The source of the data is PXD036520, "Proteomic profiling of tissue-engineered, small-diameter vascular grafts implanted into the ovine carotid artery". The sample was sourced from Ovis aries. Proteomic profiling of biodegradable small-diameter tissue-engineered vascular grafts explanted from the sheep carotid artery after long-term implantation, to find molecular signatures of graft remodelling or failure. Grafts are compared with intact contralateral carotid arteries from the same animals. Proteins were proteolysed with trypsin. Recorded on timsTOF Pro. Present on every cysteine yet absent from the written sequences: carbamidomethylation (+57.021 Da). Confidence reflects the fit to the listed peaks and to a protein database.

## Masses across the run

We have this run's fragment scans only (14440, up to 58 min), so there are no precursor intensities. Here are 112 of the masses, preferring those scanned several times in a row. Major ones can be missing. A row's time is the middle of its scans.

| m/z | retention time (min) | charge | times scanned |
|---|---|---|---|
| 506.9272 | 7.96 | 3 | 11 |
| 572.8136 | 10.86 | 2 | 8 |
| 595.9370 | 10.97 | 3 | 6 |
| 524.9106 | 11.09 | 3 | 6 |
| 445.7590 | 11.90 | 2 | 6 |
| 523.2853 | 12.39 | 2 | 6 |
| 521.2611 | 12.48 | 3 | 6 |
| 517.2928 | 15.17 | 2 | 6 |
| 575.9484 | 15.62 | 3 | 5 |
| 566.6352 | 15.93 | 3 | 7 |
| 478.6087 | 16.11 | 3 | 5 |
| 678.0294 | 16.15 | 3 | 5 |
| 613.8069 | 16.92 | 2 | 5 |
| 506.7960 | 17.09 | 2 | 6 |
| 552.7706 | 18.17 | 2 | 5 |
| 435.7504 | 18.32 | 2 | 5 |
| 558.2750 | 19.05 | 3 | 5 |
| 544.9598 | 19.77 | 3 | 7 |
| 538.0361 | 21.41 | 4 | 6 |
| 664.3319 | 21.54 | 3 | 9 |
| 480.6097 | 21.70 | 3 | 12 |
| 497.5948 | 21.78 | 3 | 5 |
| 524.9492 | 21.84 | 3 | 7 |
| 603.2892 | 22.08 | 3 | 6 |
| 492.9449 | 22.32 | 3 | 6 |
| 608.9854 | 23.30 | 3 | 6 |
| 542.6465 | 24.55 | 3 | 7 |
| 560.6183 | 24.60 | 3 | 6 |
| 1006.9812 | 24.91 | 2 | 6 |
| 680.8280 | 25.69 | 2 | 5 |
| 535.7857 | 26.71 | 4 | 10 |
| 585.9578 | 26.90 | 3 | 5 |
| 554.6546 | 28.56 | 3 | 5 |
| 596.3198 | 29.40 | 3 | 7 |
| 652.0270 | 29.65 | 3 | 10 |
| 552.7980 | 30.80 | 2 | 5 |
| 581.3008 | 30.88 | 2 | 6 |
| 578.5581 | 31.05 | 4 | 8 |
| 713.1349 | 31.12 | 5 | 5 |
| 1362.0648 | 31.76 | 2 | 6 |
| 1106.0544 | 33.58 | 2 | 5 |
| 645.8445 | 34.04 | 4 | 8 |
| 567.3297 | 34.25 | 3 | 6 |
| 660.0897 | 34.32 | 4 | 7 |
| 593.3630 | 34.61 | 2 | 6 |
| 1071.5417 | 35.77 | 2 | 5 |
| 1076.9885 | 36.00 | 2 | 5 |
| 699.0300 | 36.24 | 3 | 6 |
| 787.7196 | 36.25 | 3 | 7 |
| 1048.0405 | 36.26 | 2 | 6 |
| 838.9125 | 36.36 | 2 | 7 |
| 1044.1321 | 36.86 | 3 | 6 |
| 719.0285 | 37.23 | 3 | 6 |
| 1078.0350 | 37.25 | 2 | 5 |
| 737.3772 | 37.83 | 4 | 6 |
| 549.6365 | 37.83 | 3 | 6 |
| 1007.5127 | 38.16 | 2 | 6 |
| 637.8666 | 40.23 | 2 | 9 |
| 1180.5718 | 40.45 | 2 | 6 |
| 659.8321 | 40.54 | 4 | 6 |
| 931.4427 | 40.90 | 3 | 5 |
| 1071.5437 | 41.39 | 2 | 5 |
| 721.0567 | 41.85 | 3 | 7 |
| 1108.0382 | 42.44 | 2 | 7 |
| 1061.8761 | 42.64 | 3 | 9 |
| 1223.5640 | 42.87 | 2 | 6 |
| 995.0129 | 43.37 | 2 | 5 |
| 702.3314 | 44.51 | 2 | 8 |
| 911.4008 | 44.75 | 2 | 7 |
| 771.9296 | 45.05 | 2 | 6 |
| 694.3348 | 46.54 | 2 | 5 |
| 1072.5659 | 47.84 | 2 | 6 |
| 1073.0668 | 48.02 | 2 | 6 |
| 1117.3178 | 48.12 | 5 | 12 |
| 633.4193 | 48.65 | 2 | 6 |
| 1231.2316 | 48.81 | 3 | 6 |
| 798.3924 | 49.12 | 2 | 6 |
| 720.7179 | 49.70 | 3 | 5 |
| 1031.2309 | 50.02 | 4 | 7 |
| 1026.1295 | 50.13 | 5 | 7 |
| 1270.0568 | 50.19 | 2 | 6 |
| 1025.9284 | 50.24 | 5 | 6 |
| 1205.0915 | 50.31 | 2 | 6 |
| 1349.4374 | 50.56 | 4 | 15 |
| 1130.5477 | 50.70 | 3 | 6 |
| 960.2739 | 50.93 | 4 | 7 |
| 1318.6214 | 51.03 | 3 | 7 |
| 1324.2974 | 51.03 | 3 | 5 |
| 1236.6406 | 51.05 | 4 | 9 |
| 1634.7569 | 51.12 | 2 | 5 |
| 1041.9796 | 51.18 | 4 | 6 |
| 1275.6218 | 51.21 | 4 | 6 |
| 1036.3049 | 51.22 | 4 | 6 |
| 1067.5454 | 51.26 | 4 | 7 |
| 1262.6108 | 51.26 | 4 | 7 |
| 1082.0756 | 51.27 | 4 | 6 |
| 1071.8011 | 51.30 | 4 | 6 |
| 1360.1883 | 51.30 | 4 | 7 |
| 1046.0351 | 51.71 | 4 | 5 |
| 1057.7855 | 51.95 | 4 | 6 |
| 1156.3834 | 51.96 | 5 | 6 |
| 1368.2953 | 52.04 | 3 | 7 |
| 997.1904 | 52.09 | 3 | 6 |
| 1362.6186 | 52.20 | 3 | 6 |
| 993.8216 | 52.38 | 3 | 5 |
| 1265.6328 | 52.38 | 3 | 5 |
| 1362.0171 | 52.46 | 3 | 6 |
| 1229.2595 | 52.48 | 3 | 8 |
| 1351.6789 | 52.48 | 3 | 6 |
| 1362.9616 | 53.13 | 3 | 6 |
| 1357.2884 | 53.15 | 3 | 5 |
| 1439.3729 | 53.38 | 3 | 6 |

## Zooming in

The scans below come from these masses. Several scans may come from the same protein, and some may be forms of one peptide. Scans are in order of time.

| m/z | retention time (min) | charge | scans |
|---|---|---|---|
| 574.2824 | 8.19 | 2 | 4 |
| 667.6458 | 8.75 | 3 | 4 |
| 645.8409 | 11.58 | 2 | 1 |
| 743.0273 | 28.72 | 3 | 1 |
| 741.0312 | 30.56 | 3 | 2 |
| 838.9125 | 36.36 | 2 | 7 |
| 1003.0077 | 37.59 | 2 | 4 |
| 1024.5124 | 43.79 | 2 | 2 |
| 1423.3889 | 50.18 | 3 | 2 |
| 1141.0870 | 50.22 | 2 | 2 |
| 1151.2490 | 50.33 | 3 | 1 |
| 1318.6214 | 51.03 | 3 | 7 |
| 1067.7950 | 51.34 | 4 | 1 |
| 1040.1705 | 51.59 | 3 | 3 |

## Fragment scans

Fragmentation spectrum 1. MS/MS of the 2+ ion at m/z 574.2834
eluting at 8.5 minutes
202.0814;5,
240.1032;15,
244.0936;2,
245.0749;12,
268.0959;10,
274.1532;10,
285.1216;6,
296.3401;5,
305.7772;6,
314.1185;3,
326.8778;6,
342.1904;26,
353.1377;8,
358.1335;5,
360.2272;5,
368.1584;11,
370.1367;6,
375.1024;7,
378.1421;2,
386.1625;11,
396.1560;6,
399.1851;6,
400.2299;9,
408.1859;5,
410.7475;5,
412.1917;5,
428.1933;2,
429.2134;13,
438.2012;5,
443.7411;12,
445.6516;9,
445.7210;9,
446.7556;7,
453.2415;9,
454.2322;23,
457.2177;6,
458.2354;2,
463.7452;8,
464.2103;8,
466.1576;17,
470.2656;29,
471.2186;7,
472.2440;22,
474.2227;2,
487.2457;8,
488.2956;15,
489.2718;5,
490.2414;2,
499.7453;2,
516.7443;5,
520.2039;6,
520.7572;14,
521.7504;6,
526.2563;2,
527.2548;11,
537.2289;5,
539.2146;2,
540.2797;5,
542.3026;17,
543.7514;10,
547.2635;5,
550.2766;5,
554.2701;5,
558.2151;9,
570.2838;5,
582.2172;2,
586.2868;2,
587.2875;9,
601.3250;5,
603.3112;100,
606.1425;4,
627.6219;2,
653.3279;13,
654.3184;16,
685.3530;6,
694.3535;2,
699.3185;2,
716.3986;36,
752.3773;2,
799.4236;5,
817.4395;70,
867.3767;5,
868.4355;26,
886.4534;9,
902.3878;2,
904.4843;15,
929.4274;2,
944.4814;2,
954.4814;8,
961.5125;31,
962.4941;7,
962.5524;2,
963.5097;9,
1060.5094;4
Sequences that fit:
1. ADGSTINQ[+0.9840]NVK (tentative, 45%)
2. ADGSTINQN[+0.9840]VK (doubtful, 35%)
3. ADGSTIN[+0.9840]QNVK (doubtful, 15%)
Positional isomers that this scan does not fully resolve.
From: Ig-like domain-containing protein (JEQ12_007521, A0A836CU14)
Peaks accounted for, taking the likeliest candidate:
b3: 244.0936
y3: 360.2272
y8-H2O^2+: 443.7411
y4-NH3: 472.2440
y4: 489.2718
b6-H2O: 527.2548
y5-NH3: 586.2868
y5: 603.3112
y6: 716.3986
y7-H2O: 799.4236
y7: 817.4395
y8-H2O: 886.4534
b9: 902.3878
y8: 904.4843
y9-NH3: 944.4814
y9: 961.5125

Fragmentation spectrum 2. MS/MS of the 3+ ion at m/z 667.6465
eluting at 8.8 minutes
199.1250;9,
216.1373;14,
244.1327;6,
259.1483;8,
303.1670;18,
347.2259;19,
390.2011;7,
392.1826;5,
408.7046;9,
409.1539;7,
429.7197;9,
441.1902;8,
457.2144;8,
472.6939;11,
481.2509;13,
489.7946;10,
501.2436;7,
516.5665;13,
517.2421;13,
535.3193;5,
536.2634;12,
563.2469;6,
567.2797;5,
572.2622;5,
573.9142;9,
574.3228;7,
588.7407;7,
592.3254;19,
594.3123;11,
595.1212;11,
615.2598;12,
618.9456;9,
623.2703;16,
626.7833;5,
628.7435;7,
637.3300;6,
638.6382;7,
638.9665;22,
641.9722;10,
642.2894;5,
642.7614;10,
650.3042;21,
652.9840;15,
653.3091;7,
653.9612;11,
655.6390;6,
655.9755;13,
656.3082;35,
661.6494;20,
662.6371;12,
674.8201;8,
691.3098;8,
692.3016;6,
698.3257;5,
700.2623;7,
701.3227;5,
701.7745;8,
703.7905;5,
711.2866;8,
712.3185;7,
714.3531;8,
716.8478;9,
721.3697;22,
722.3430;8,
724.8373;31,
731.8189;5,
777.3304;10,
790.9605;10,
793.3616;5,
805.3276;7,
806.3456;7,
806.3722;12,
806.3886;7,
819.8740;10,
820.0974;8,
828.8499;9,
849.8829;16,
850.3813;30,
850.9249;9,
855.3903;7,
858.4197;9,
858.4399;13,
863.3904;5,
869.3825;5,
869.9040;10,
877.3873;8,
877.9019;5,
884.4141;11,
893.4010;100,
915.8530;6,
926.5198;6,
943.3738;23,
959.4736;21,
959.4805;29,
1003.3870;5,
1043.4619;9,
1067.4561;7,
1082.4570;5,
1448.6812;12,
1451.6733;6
Sequences that fit:
1. SKSSYTCEVTHEGSTVTK (confident, 99%)
From: Ig-like domain-containing protein (JEQ12_007521, A0A836CU14)
Peaks accounted for:
b2: 216.1373
y5-H2O^2+: 259.1483
b3: 303.1670
y3: 347.2259
b4: 390.2011
y8^2+: 429.7197
y5: 535.3193
b10-H2O^2+: 563.2469
b10^2+: 572.2622
y6-H2O: 574.3228
y6: 592.3254
y17^3+: 638.6382
precursor-H2O^3+: 661.6494
y7: 721.3697
y13^2+: 724.8373
b14^2+: 777.3304
y14^2+: 806.3722
y15^2+: 849.8829
y15^2+ isotope: 850.3813
y8: 858.4399
b16^2+: 877.3873
y16^2+: 893.4010
b8: 943.3738
y9: 959.4805
y13: 1448.6812

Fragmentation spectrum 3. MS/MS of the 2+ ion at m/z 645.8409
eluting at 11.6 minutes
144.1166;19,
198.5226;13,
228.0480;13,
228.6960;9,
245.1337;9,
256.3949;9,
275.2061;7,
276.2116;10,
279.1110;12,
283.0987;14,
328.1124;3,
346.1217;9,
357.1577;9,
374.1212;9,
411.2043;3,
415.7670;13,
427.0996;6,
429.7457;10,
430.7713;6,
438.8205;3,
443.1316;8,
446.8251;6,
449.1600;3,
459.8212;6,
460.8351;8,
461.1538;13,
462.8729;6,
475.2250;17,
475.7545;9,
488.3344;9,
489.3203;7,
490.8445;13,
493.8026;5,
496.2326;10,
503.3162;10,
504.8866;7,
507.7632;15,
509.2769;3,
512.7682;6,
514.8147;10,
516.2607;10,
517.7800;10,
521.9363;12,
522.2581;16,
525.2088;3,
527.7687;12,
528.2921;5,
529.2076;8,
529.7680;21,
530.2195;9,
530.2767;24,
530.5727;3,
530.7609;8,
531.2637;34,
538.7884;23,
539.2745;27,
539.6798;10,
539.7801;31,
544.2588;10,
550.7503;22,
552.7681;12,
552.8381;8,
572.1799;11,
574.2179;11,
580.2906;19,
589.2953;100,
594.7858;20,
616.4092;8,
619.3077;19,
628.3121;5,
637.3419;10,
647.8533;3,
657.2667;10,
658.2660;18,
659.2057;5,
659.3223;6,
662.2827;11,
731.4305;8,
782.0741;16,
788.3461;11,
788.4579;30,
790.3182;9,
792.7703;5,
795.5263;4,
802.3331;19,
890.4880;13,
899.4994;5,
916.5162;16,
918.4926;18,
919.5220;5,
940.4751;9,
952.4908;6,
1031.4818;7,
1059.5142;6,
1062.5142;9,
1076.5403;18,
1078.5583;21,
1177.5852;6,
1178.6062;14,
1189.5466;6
Sequences that fit:
1. ITCQGDLLDKK (confident, 99%)
From: Ig-like domain-containing protein (JEQ12_007521, A0A836CU14)
Peaks accounted for:
y2: 275.2061
b3-H2O: 357.1577
y4: 503.3162
y9-H2O^2+: 529.7680
y10-H2O^2+: 580.2906
y10^2+: 589.2953
y5: 616.4092
b6-H2O: 657.2667
y6: 731.4305
b7: 788.3461
y7: 788.4579
y8-NH3: 899.4994
y8: 916.5162
y9-NH3: 1059.5142
y9: 1076.5403
y10: 1177.5852

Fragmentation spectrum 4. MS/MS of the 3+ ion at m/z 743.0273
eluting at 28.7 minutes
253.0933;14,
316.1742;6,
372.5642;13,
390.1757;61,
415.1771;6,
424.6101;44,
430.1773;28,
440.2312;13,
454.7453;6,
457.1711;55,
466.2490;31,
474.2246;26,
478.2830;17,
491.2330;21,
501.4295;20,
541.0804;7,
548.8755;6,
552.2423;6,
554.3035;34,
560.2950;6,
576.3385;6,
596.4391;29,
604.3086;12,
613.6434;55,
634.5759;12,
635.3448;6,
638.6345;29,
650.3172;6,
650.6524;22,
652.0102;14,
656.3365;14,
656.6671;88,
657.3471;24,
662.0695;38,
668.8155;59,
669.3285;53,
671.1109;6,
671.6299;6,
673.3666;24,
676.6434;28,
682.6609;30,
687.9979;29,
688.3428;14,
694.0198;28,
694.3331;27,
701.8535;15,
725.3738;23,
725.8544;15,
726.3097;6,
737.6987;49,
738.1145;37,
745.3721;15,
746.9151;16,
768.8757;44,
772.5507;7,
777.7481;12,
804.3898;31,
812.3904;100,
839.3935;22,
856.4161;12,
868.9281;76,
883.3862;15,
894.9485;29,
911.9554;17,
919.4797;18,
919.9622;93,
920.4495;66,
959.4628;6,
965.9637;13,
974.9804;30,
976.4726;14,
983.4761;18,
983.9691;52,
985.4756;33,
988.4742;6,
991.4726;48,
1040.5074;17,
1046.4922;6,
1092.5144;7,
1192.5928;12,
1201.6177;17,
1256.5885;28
Sequences that fit:
1. FNQTLSSIGENEGGIDRFSR (fairly confident, 90%)
From: 1,4-alpha-glucan-branching enzyme (JEQ12_001273, A0A836APQ4)
Peaks accounted for:
b3: 390.1757
b5: 604.3086
y12^2+: 668.8155
y14^2+: 768.8757
y15^2+: 812.3904
y16^2+: 868.9281
y18-NH3^2+: 974.9804
b18^2+: 983.4761
y19^2+: 1040.5074

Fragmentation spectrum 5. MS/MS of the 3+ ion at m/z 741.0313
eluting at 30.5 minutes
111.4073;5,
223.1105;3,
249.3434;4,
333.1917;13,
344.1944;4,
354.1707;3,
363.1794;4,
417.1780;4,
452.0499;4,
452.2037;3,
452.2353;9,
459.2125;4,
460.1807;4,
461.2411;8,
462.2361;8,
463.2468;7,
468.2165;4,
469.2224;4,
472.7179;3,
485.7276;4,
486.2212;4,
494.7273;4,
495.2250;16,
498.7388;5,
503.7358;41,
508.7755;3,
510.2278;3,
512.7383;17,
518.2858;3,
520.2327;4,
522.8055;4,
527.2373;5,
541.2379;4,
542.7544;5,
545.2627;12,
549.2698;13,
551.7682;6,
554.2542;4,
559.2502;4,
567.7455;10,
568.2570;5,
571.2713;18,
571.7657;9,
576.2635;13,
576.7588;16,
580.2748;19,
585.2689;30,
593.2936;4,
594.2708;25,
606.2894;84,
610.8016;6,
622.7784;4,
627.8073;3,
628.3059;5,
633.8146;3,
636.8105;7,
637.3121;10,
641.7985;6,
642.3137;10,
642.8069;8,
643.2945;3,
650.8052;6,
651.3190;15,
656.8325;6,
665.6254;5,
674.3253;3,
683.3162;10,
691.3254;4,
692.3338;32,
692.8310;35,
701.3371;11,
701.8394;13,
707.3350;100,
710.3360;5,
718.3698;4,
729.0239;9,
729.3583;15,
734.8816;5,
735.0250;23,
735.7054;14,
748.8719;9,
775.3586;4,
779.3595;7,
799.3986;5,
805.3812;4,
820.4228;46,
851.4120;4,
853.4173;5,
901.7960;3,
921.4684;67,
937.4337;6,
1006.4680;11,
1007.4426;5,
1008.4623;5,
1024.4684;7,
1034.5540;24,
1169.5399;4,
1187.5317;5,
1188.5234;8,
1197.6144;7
Sequences that fit:
1. QSNSKYAASSYLTLTGSEWK (confident, 99%)
From: Ig-like domain-containing protein (JEQ12_007521, A0A836CU14)
Peaks accounted for:
y3-NH3^2+: 223.1105
y2: 333.1917
y6^2+: 354.1707
b4: 417.1780
y8-H2O^2+: 452.2353
int GSEW: 460.1807
y8^2+: 461.2411
y3: 462.2361
b9^2+: 469.2224
b10-H2O^2+: 503.7358
y9-H2O^2+: 508.7755
b10^2+: 512.7383
b5: 545.2627
y4: 549.2698
b11-H2O^2+: 585.2689
b11^2+: 594.2708
y5: 606.2894
y11-H2O^2+: 633.8146
b12-H2O^2+: 641.7985
b12^2+: 650.8052
b13-H2O^2+: 692.3338
b13-NH3^2+: 692.8310
b13^2+: 701.3371
b13^2+ isotope: 701.8394
y6: 707.3350
precursor-H2O^3+: 735.0250
b14-H2O^2+: 748.8719
b7: 779.3595
b15-H2O^2+: 799.3986
y7: 820.4228
y8: 921.4684
b9: 937.4337
b10-H2O: 1006.4680
b10-NH3: 1007.4426
b10: 1024.4684
y9: 1034.5540
b11: 1187.5317
y10: 1197.6144

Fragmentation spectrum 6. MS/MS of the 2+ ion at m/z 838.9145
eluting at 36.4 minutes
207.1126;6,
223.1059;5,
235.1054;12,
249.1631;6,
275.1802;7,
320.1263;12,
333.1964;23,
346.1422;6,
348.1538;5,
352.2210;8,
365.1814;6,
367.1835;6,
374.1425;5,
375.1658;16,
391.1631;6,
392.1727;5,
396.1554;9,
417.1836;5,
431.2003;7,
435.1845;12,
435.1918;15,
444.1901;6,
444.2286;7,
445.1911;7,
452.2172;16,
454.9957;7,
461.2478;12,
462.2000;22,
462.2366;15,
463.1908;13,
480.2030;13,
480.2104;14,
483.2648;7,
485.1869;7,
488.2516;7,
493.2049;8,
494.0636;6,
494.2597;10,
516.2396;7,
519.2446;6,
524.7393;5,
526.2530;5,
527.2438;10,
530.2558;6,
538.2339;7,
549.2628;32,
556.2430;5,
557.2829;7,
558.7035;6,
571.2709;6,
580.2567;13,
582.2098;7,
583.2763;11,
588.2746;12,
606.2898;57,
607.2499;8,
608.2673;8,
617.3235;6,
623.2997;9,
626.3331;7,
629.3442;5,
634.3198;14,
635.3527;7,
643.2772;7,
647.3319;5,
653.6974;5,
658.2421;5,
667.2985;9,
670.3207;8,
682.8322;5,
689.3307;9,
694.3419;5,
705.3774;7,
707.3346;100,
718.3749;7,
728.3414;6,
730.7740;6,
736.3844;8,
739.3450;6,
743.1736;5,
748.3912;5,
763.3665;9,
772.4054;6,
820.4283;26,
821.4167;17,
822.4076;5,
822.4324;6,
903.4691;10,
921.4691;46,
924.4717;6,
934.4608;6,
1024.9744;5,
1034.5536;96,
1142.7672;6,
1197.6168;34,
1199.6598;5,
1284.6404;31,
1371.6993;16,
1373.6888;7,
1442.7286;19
Compared with scan 5, this peptide measures about 544.26 Da lighter. Shared peaks include that scan's y3, y4, y5, y6, y7, y8, y9 and y10. Shifted by that mass: scan 5's b7 to 235.1054 (b2 here), b10 to 480.2104 (b5 here), b11 to 643.2772 (b6 here).
Sequences that fit:
1. YAASSYLTLTGSEWK (confident, 99%)
From: Ig-like domain-containing protein (JEQ12_007521, A0A836CU14)
Peaks accounted for:
a2: 207.1126
b2: 235.1054
y2: 333.1964
b4-H2O: 375.1658
y3-H2O: 444.2286
a5: 452.2172
b5-H2O: 462.2000
y3: 462.2366
b5: 480.2104
y4: 549.2628
y5-H2O: 588.2746
y5: 606.2898
y11-NH3^2+: 634.3198
b6: 643.2772
y6-H2O: 689.3307
y6: 707.3346
y7: 820.4283
y8-H2O: 903.4691
y8: 921.4691
y9: 1034.5536
y10: 1197.6168
y11: 1284.6404
y12: 1371.6993
y13: 1442.7286

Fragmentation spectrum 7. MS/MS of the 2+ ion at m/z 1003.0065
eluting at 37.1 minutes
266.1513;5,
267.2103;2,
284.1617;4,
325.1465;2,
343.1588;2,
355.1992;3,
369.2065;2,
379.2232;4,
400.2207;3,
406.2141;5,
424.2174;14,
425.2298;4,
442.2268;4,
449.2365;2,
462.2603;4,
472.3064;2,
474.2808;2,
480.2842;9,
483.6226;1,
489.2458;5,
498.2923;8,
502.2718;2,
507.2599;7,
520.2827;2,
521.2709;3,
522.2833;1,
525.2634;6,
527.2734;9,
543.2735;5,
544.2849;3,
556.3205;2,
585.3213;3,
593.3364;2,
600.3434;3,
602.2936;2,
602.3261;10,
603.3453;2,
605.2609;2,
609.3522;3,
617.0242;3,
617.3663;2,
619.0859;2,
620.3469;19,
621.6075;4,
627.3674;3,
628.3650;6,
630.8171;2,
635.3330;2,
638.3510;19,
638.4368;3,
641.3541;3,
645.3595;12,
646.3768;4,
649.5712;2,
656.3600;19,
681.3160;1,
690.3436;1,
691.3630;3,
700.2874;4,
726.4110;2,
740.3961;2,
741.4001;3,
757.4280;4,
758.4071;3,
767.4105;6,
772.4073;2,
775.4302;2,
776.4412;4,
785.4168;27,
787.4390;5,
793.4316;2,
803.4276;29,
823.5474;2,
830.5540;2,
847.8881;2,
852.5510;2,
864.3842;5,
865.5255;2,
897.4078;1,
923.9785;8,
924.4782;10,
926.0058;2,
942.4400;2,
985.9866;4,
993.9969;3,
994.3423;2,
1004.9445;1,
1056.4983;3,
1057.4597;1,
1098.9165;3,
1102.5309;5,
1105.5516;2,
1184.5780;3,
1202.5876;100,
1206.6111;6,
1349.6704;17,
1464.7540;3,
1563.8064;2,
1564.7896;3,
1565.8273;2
Sequences that fit:
1. SAPSVTLFPPSTEELSTNK (confident, 99%)
From: a variant or close relative of Ig-like domain-containing protein (JEQ12_007521, A0A836CU14)
Peaks accounted for:
int PSV-H2O: 266.1513
int PSV: 284.1617
b4-H2O: 325.1465
b4: 343.1588
int APSV: 355.1992
b5-H2O: 424.2174
b5: 442.2268
y4: 449.2365
int PSVTL: 498.2923
b6-H2O: 525.2634
b6: 543.2735
a7: 628.3650
b7-H2O: 638.3510
int PSVTLF: 645.3595
b7: 656.3600
y6: 691.3630
a8: 775.4302
b8-H2O: 785.4168
b8: 803.4276
y17^2+: 923.9785
y17^2+ isotope: 924.4782
precursor-H2O^2+: 993.9969
y10: 1105.5516
y11-H2O: 1184.5780
y11: 1202.5876
y12: 1349.6704
y14: 1563.8064

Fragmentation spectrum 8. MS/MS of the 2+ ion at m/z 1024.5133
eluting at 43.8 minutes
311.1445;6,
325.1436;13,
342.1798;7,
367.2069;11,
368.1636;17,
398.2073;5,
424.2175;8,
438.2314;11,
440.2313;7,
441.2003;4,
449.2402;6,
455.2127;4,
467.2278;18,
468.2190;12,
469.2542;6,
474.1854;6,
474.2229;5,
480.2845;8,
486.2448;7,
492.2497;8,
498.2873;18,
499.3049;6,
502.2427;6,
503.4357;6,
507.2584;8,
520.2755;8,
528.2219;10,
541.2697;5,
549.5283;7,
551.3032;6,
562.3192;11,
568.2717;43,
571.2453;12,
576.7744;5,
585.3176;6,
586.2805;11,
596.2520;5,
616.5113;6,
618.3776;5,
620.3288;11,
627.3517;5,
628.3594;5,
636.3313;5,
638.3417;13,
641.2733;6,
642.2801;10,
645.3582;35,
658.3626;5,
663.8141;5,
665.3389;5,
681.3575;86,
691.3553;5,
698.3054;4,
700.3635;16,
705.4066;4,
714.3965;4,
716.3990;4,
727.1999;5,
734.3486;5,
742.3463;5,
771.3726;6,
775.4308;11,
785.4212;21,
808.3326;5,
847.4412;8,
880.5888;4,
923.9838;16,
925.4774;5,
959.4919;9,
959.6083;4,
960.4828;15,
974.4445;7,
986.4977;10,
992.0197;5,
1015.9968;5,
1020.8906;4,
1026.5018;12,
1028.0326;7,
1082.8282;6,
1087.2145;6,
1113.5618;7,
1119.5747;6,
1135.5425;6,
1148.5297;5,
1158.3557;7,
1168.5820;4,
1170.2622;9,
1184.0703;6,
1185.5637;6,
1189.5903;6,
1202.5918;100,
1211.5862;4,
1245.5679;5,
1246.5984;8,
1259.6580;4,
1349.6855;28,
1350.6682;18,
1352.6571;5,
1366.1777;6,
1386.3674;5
Sequences that fit:
1. [+43.0058]-SAPSVTLFPPSTEELSTNK (tentative, 40%)
From: a variant or close relative of Ig-like domain-containing protein (JEQ12_007521, A0A836CU14), if the peptide is right
Peaks accounted for:
int FPP: 342.1798
b4-H2O: 368.1636
y4: 449.2402
b5-H2O: 467.2278
y5: 562.3192
b6-H2O: 568.2717
b6: 586.2805
int PPSTEE: 641.2733
int PSVTLF: 645.3582
b7-H2O: 681.3575
y6: 691.3553
y17^2+: 923.9838
b9-H2O: 925.4774
y18^2+: 959.4919
precursor-NH3^2+: 1015.9968
y11-NH3: 1185.5637
y11: 1202.5918

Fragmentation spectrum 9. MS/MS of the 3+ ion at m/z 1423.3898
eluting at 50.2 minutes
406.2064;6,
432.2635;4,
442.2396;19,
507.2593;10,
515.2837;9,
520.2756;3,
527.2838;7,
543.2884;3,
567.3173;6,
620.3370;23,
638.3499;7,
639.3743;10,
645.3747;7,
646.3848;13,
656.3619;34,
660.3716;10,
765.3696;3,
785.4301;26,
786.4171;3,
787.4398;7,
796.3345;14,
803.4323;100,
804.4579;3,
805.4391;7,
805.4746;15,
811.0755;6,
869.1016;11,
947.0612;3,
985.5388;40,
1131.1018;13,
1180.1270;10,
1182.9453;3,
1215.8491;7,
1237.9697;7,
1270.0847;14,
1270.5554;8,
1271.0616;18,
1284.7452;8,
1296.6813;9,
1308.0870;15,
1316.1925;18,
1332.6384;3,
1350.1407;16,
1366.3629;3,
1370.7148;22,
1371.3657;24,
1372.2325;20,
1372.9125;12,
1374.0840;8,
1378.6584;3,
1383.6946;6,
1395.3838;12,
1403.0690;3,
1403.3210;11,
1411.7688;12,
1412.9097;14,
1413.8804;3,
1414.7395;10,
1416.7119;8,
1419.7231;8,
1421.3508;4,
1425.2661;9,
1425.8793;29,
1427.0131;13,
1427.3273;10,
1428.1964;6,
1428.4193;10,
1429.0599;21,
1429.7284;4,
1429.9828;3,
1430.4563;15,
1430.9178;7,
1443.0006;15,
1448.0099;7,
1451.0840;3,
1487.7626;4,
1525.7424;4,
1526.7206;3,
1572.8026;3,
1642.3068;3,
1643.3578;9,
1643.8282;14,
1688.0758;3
Sequences that fit:
1. SAPSVTLFPPSTEELSTNKATVVCLIN[+0.9840]DFYPGSVNVVWK (tentative, 45%)
From: a variant or close relative of Ig-like domain-containing protein (JEQ12_007521, A0A836CU14), if the peptide is right
Peaks accounted for:
y3: 432.2635
b7-H2O: 638.3499
y5: 645.3747
b7: 656.3619
b8-H2O: 785.4301
b8: 803.4323
y9: 985.5388
b26^2+: 1372.2325
b27^2+: 1429.7284
y13: 1525.7424
b30^2+: 1642.3068
b16: 1643.8282

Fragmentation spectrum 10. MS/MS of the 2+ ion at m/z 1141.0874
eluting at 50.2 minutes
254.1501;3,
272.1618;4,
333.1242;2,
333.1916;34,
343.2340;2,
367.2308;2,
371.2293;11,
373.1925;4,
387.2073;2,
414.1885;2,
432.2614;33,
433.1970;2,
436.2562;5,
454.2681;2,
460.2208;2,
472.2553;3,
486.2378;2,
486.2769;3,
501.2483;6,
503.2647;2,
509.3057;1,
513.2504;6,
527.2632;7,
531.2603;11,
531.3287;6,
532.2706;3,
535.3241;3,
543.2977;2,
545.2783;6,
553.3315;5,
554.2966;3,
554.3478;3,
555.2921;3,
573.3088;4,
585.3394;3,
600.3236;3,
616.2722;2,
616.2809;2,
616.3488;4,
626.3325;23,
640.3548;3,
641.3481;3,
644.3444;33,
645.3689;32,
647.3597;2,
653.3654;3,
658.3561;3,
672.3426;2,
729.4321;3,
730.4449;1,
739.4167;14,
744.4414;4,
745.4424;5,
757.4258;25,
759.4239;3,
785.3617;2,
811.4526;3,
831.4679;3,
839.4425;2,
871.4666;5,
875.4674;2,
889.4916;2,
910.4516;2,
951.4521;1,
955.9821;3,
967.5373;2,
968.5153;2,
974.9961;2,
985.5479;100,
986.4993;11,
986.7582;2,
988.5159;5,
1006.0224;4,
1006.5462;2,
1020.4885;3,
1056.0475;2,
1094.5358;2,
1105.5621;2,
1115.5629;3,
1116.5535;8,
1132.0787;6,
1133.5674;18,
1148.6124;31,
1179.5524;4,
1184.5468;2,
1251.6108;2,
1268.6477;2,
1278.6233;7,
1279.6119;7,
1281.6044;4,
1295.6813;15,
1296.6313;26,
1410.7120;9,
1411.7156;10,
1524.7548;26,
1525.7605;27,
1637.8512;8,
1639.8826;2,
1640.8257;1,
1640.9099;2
Sequences that fit:
1. ATVVCLINDFYPGSVNVVWK (confident, 99%)
From: a variant or close relative of Ig-like domain-containing protein (JEQ12_007521, A0A836CU14)
Peaks accounted for:
b3-H2O: 254.1501
b3: 272.1618
y2: 333.1916
a4: 343.2340
b4: 371.2293
int VCL: 373.1925
int CLI: 387.2073
y3: 432.2614
int TVVC: 460.2208
int VCLI: 486.2769
int CLIN: 501.2483
a5: 503.2647
b5-H2O: 513.2504
b5: 531.2603
y4: 531.3287
int PGSVNV: 554.2966
a6: 616.3488
b6-H2O: 626.3325
b6: 644.3444
y5: 645.3689
a7: 729.4321
b7-H2O: 739.4167
y6: 744.4414
b7: 757.4258
y7: 831.4679
b8: 871.4666
y16^2+: 955.9821
y9-H2O: 967.5373
y9-NH3: 968.5153
y9: 985.5479
b9: 986.4993
y19^2+: 1105.5621
b10-H2O: 1115.5629
b10-NH3: 1116.5535
precursor-H2O^2+: 1132.0787
b10: 1133.5674
y10: 1148.6124
b11-H2O: 1278.6233
b11-NH3: 1279.6119
y11: 1295.6813
b11: 1296.6313
y12: 1410.7120
y12 isotope: 1411.7156
y13: 1524.7548
y13 isotope: 1525.7605
y14: 1637.8512

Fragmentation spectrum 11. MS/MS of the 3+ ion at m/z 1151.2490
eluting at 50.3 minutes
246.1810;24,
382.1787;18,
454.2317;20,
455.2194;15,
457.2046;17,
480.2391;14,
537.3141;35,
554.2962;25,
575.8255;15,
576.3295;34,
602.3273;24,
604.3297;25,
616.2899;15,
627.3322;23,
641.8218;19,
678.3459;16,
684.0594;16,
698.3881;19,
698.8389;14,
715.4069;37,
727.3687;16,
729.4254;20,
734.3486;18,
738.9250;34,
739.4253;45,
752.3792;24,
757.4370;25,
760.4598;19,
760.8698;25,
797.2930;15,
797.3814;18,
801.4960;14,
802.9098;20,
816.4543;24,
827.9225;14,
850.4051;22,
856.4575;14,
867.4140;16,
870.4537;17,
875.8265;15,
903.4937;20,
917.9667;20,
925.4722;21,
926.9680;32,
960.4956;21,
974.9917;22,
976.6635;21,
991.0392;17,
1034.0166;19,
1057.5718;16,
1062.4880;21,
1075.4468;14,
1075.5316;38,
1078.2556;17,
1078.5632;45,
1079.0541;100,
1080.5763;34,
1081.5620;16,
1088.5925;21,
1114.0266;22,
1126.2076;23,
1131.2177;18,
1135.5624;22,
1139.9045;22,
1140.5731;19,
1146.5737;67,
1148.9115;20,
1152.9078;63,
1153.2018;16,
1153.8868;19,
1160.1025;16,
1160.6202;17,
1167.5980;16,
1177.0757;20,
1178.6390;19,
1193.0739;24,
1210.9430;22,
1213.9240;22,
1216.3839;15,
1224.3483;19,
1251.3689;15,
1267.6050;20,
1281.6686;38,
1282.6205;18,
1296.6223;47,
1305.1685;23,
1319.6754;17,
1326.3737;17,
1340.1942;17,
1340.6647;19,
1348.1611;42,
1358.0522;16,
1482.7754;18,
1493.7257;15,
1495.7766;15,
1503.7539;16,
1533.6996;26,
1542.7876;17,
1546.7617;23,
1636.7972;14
Sequences that fit:
1. ATVVCLINDFYPGSVNVVWK[+43.0058]ADGSTINQNVK (tentative, 40%)
From: a variant or close relative of Ig-like domain-containing protein (JEQ12_007521, A0A836CU14), if the peptide is right
Peaks accounted for:
y2: 246.1810
int PGSVNV: 554.2962
y5: 602.3273
y6-NH3: 698.3881
y6: 715.4069
b7-H2O: 739.4253
y13^2+: 752.3792
b7: 757.4370
y7: 816.4543
y8: 903.4937
y9: 960.4956
y10: 1075.5316
y20^2+: 1078.5632
y11: 1146.5737
y21^2+: 1160.1025
y23-NH3^2+: 1282.6205
b11: 1296.6223
y24^2+: 1348.1611
y13: 1503.7539
b28^2+: 1546.7617
b15: 1636.7972

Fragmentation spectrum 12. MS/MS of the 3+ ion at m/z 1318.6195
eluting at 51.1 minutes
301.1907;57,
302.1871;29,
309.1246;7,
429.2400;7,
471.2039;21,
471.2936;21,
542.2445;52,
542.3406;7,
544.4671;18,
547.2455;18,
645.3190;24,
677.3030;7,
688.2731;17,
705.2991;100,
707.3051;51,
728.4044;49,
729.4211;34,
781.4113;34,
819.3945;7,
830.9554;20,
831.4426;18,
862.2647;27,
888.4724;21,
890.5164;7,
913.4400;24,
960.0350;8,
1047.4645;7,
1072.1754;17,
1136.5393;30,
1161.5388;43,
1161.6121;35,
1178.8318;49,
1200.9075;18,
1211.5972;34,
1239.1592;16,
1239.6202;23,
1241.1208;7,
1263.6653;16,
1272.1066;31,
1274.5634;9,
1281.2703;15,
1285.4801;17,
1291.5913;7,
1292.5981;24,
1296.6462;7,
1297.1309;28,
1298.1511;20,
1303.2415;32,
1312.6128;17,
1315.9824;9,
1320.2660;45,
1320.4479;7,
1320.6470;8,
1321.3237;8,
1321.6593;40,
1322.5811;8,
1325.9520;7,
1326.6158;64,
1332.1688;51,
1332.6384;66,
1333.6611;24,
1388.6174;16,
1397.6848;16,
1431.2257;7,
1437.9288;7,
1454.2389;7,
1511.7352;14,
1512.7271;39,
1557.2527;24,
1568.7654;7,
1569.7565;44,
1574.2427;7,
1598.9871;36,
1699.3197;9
Sequences that fit:
1. [+42.0106]-AGWNAYIDNLMADGTCQDAAIVGYKDSPSVWAAVPGK (fairly confident, 90%)
From: Uncharacterized protein (PFN1, A0AC11CUQ5)
Peaks accounted for:
y3: 301.1907
b4: 471.2039
y5: 471.2936
b5: 542.2445
y6: 542.3406
b6-NH3: 688.2731
b6: 705.2991
y7: 728.4044
y15^2+: 781.4113
y16^2+: 830.9554
b9: 1047.4645
b11-NH3: 1274.5634
b11: 1291.5913
y25^2+: 1296.6462
precursor-H2O^3+: 1312.6128
y26^2+: 1332.1688
y27^2+: 1397.6848
y28^2+: 1454.2389
y30^2+: 1568.7654

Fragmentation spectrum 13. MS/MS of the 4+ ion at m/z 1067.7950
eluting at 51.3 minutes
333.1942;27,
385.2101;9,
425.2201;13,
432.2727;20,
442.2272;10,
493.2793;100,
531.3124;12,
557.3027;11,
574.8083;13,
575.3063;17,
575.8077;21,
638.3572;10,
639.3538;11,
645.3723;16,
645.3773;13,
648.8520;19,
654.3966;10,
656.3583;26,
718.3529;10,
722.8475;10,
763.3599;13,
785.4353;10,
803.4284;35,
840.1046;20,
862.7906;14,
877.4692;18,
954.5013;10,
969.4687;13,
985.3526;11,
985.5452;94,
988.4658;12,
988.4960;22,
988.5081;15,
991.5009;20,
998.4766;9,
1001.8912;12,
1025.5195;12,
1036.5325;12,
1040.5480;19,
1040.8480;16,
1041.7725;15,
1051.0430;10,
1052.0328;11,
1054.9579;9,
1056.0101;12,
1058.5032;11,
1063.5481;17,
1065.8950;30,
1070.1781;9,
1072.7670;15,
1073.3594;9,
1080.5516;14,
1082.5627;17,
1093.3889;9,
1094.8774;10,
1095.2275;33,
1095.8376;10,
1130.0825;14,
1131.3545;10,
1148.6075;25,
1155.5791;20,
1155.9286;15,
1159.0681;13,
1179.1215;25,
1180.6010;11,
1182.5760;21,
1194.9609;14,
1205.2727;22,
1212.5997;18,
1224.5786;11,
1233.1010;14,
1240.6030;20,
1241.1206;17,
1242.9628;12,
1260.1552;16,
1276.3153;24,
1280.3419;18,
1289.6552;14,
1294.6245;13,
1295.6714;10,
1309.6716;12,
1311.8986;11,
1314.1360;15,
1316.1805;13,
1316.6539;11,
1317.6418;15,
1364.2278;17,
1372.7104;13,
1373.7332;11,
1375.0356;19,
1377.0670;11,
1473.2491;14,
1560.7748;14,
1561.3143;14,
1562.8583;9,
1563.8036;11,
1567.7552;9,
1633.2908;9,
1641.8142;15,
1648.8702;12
Sequences that fit:
1. SAPSVTLFPPSTEELSTN[+0.9840]KATVVCLINDFYPGSVNVVWK (doubtful, 30%)
2. SAPSVTLFPPSTEELSTNKATVVCLINDFYPGSVNVVWK picked at isotope +1 (doubtful, 25%)
3. SAPSVTLFPPSTEELSTNKATVVCLIN[+0.9840]DFYPGSVNVVWK (doubtful, 10%)
From: a variant or close relative of Ig-like domain-containing protein (JEQ12_007521, A0A836CU14), if the peptide is right
Peaks accounted for, taking the likeliest candidate:
y2: 333.1942
int PSVT: 385.2101
b5: 442.2272
y9^2+: 493.2793
y10^2+: 574.8083
y10^2+ isotope: 575.3063
y10^2+ 2nd isotope: 575.8077
b7-H2O: 638.3572
y5: 645.3723
b7: 656.3583
b8: 803.4284
y9: 985.5452
precursor-NH3^4+: 1063.5481
b21^2+: 1080.5516
b22^2+: 1130.0825
y10: 1148.6075
y31^3+: 1155.9286
y34^3+: 1276.3153
y11: 1295.6714
b25^2+: 1316.1805
b26^2+: 1372.7104
b29^2+: 1560.7748
b30-H2O^2+: 1633.2908

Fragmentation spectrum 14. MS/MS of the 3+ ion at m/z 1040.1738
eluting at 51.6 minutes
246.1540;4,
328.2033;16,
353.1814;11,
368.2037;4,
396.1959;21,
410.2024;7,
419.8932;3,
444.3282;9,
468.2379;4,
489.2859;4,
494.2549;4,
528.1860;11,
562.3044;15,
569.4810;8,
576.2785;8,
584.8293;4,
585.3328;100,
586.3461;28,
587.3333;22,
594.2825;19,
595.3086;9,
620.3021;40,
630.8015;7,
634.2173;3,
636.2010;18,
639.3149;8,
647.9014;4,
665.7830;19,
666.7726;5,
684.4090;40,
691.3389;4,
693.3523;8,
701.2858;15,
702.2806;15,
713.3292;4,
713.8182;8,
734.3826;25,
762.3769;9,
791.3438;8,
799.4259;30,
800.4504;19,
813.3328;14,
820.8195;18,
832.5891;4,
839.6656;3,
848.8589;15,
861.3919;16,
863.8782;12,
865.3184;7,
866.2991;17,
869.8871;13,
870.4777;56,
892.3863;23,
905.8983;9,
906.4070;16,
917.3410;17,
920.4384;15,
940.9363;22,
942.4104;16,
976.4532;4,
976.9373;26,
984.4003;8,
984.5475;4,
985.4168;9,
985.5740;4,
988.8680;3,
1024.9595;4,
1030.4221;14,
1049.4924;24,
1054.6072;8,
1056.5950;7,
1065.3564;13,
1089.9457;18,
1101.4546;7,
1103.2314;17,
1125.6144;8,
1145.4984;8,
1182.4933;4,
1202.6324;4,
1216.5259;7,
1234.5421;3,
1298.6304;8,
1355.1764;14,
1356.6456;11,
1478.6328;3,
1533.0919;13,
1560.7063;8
Sequences that fit:
1. [+42.0106]-AAPAGPPAEAAGTECSEEALAAALADVPELAR (fairly confident, 90%)
From: 1,4-alpha-glucan-branching enzyme (JEQ12_001273, A0A836APQ4)
Peaks accounted for:
y2: 246.1540
b4: 353.1814
b5: 410.2024
y5: 585.3328
y6: 684.4090
y7: 799.4259
y8: 870.4777
y20-H2O^2+: 1049.4924
y10: 1054.6072
y11: 1125.6144
y27^2+: 1355.1764

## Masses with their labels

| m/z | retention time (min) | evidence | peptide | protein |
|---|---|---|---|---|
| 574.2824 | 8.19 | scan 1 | ADGSTINQ[+0.9840]NVK (site uncertain) | Ig-like domain-containing protein (A0A836CU14) |
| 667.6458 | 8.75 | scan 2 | SKSSYTCEVTHEGSTVTK | Ig-like domain-containing protein (A0A836CU14) |
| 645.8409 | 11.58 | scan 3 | ITCQGDLLDKK | Ig-like domain-containing protein (A0A836CU14) |
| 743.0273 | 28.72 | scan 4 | FNQTLSSIGENEGGIDRFSR | 1,4-alpha-glucan-branching enzyme (A0A836APQ4) |
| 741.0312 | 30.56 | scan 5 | QSNSKYAASSYLTLTGSEWK | Ig-like domain-containing protein (A0A836CU14) |
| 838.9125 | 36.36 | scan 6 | YAASSYLTLTGSEWK | Ig-like domain-containing protein (A0A836CU14) |
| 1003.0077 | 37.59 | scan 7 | SAPSVTLFPPSTEELSTNK | a variant or close relative of Ig-like domain-containing protein (A0A836CU14) |
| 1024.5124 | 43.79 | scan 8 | [+43.0058]-SAPSVTLFPPSTEELSTNK (only a guess) | a variant or close relative of Ig-like domain-containing protein (A0A836CU14), if the peptide is right |
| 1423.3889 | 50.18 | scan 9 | SAPSVTLFPPSTEELSTNKATVVCLIN[+0.9840]DFYPGSVNVVWK (only a guess) | a variant or close relative of Ig-like domain-containing protein (A0A836CU14), if the peptide is right |
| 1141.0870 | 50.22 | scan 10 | ATVVCLINDFYPGSVNVVWK | a variant or close relative of Ig-like domain-containing protein (A0A836CU14) |
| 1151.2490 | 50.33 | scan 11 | ATVVCLINDFYPGSVNVVWK[+43.0058]ADGSTINQNVK (only a guess) | a variant or close relative of Ig-like domain-containing protein (A0A836CU14), if the peptide is right |
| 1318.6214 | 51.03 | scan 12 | [+42.0106]-AGWNAYIDNLMADGTCQDAAIVGYKDSPSVWAAVPGK | PFN1 |
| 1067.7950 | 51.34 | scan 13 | SAPSVTLFPPSTEELSTN[+0.9840]KATVVCLINDFYPGSVNVVWK (only a guess) | a variant or close relative of Ig-like domain-containing protein (A0A836CU14), if the peptide is right |
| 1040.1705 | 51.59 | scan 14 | [+42.0106]-AAPAGPPAEAAGTECSEEALAAALADVPELAR | 1,4-alpha-glucan-branching enzyme (A0A836APQ4) |

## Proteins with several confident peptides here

- Scans 1, 2, 3, 5, 6, 7 and 10: 7 peptides of Ig-like domain-containing protein (JEQ12_007521, A0A836CU14) or of its close relatives. Scans 8, 9, 11 and 13 may belong here too.
- Scans 4 and 14: 2 peptides of 1,4-alpha-glucan-branching enzyme (JEQ12_001273, A0A836APQ4). These scans cover residues 2-33 and 55-74 of its 713 residues.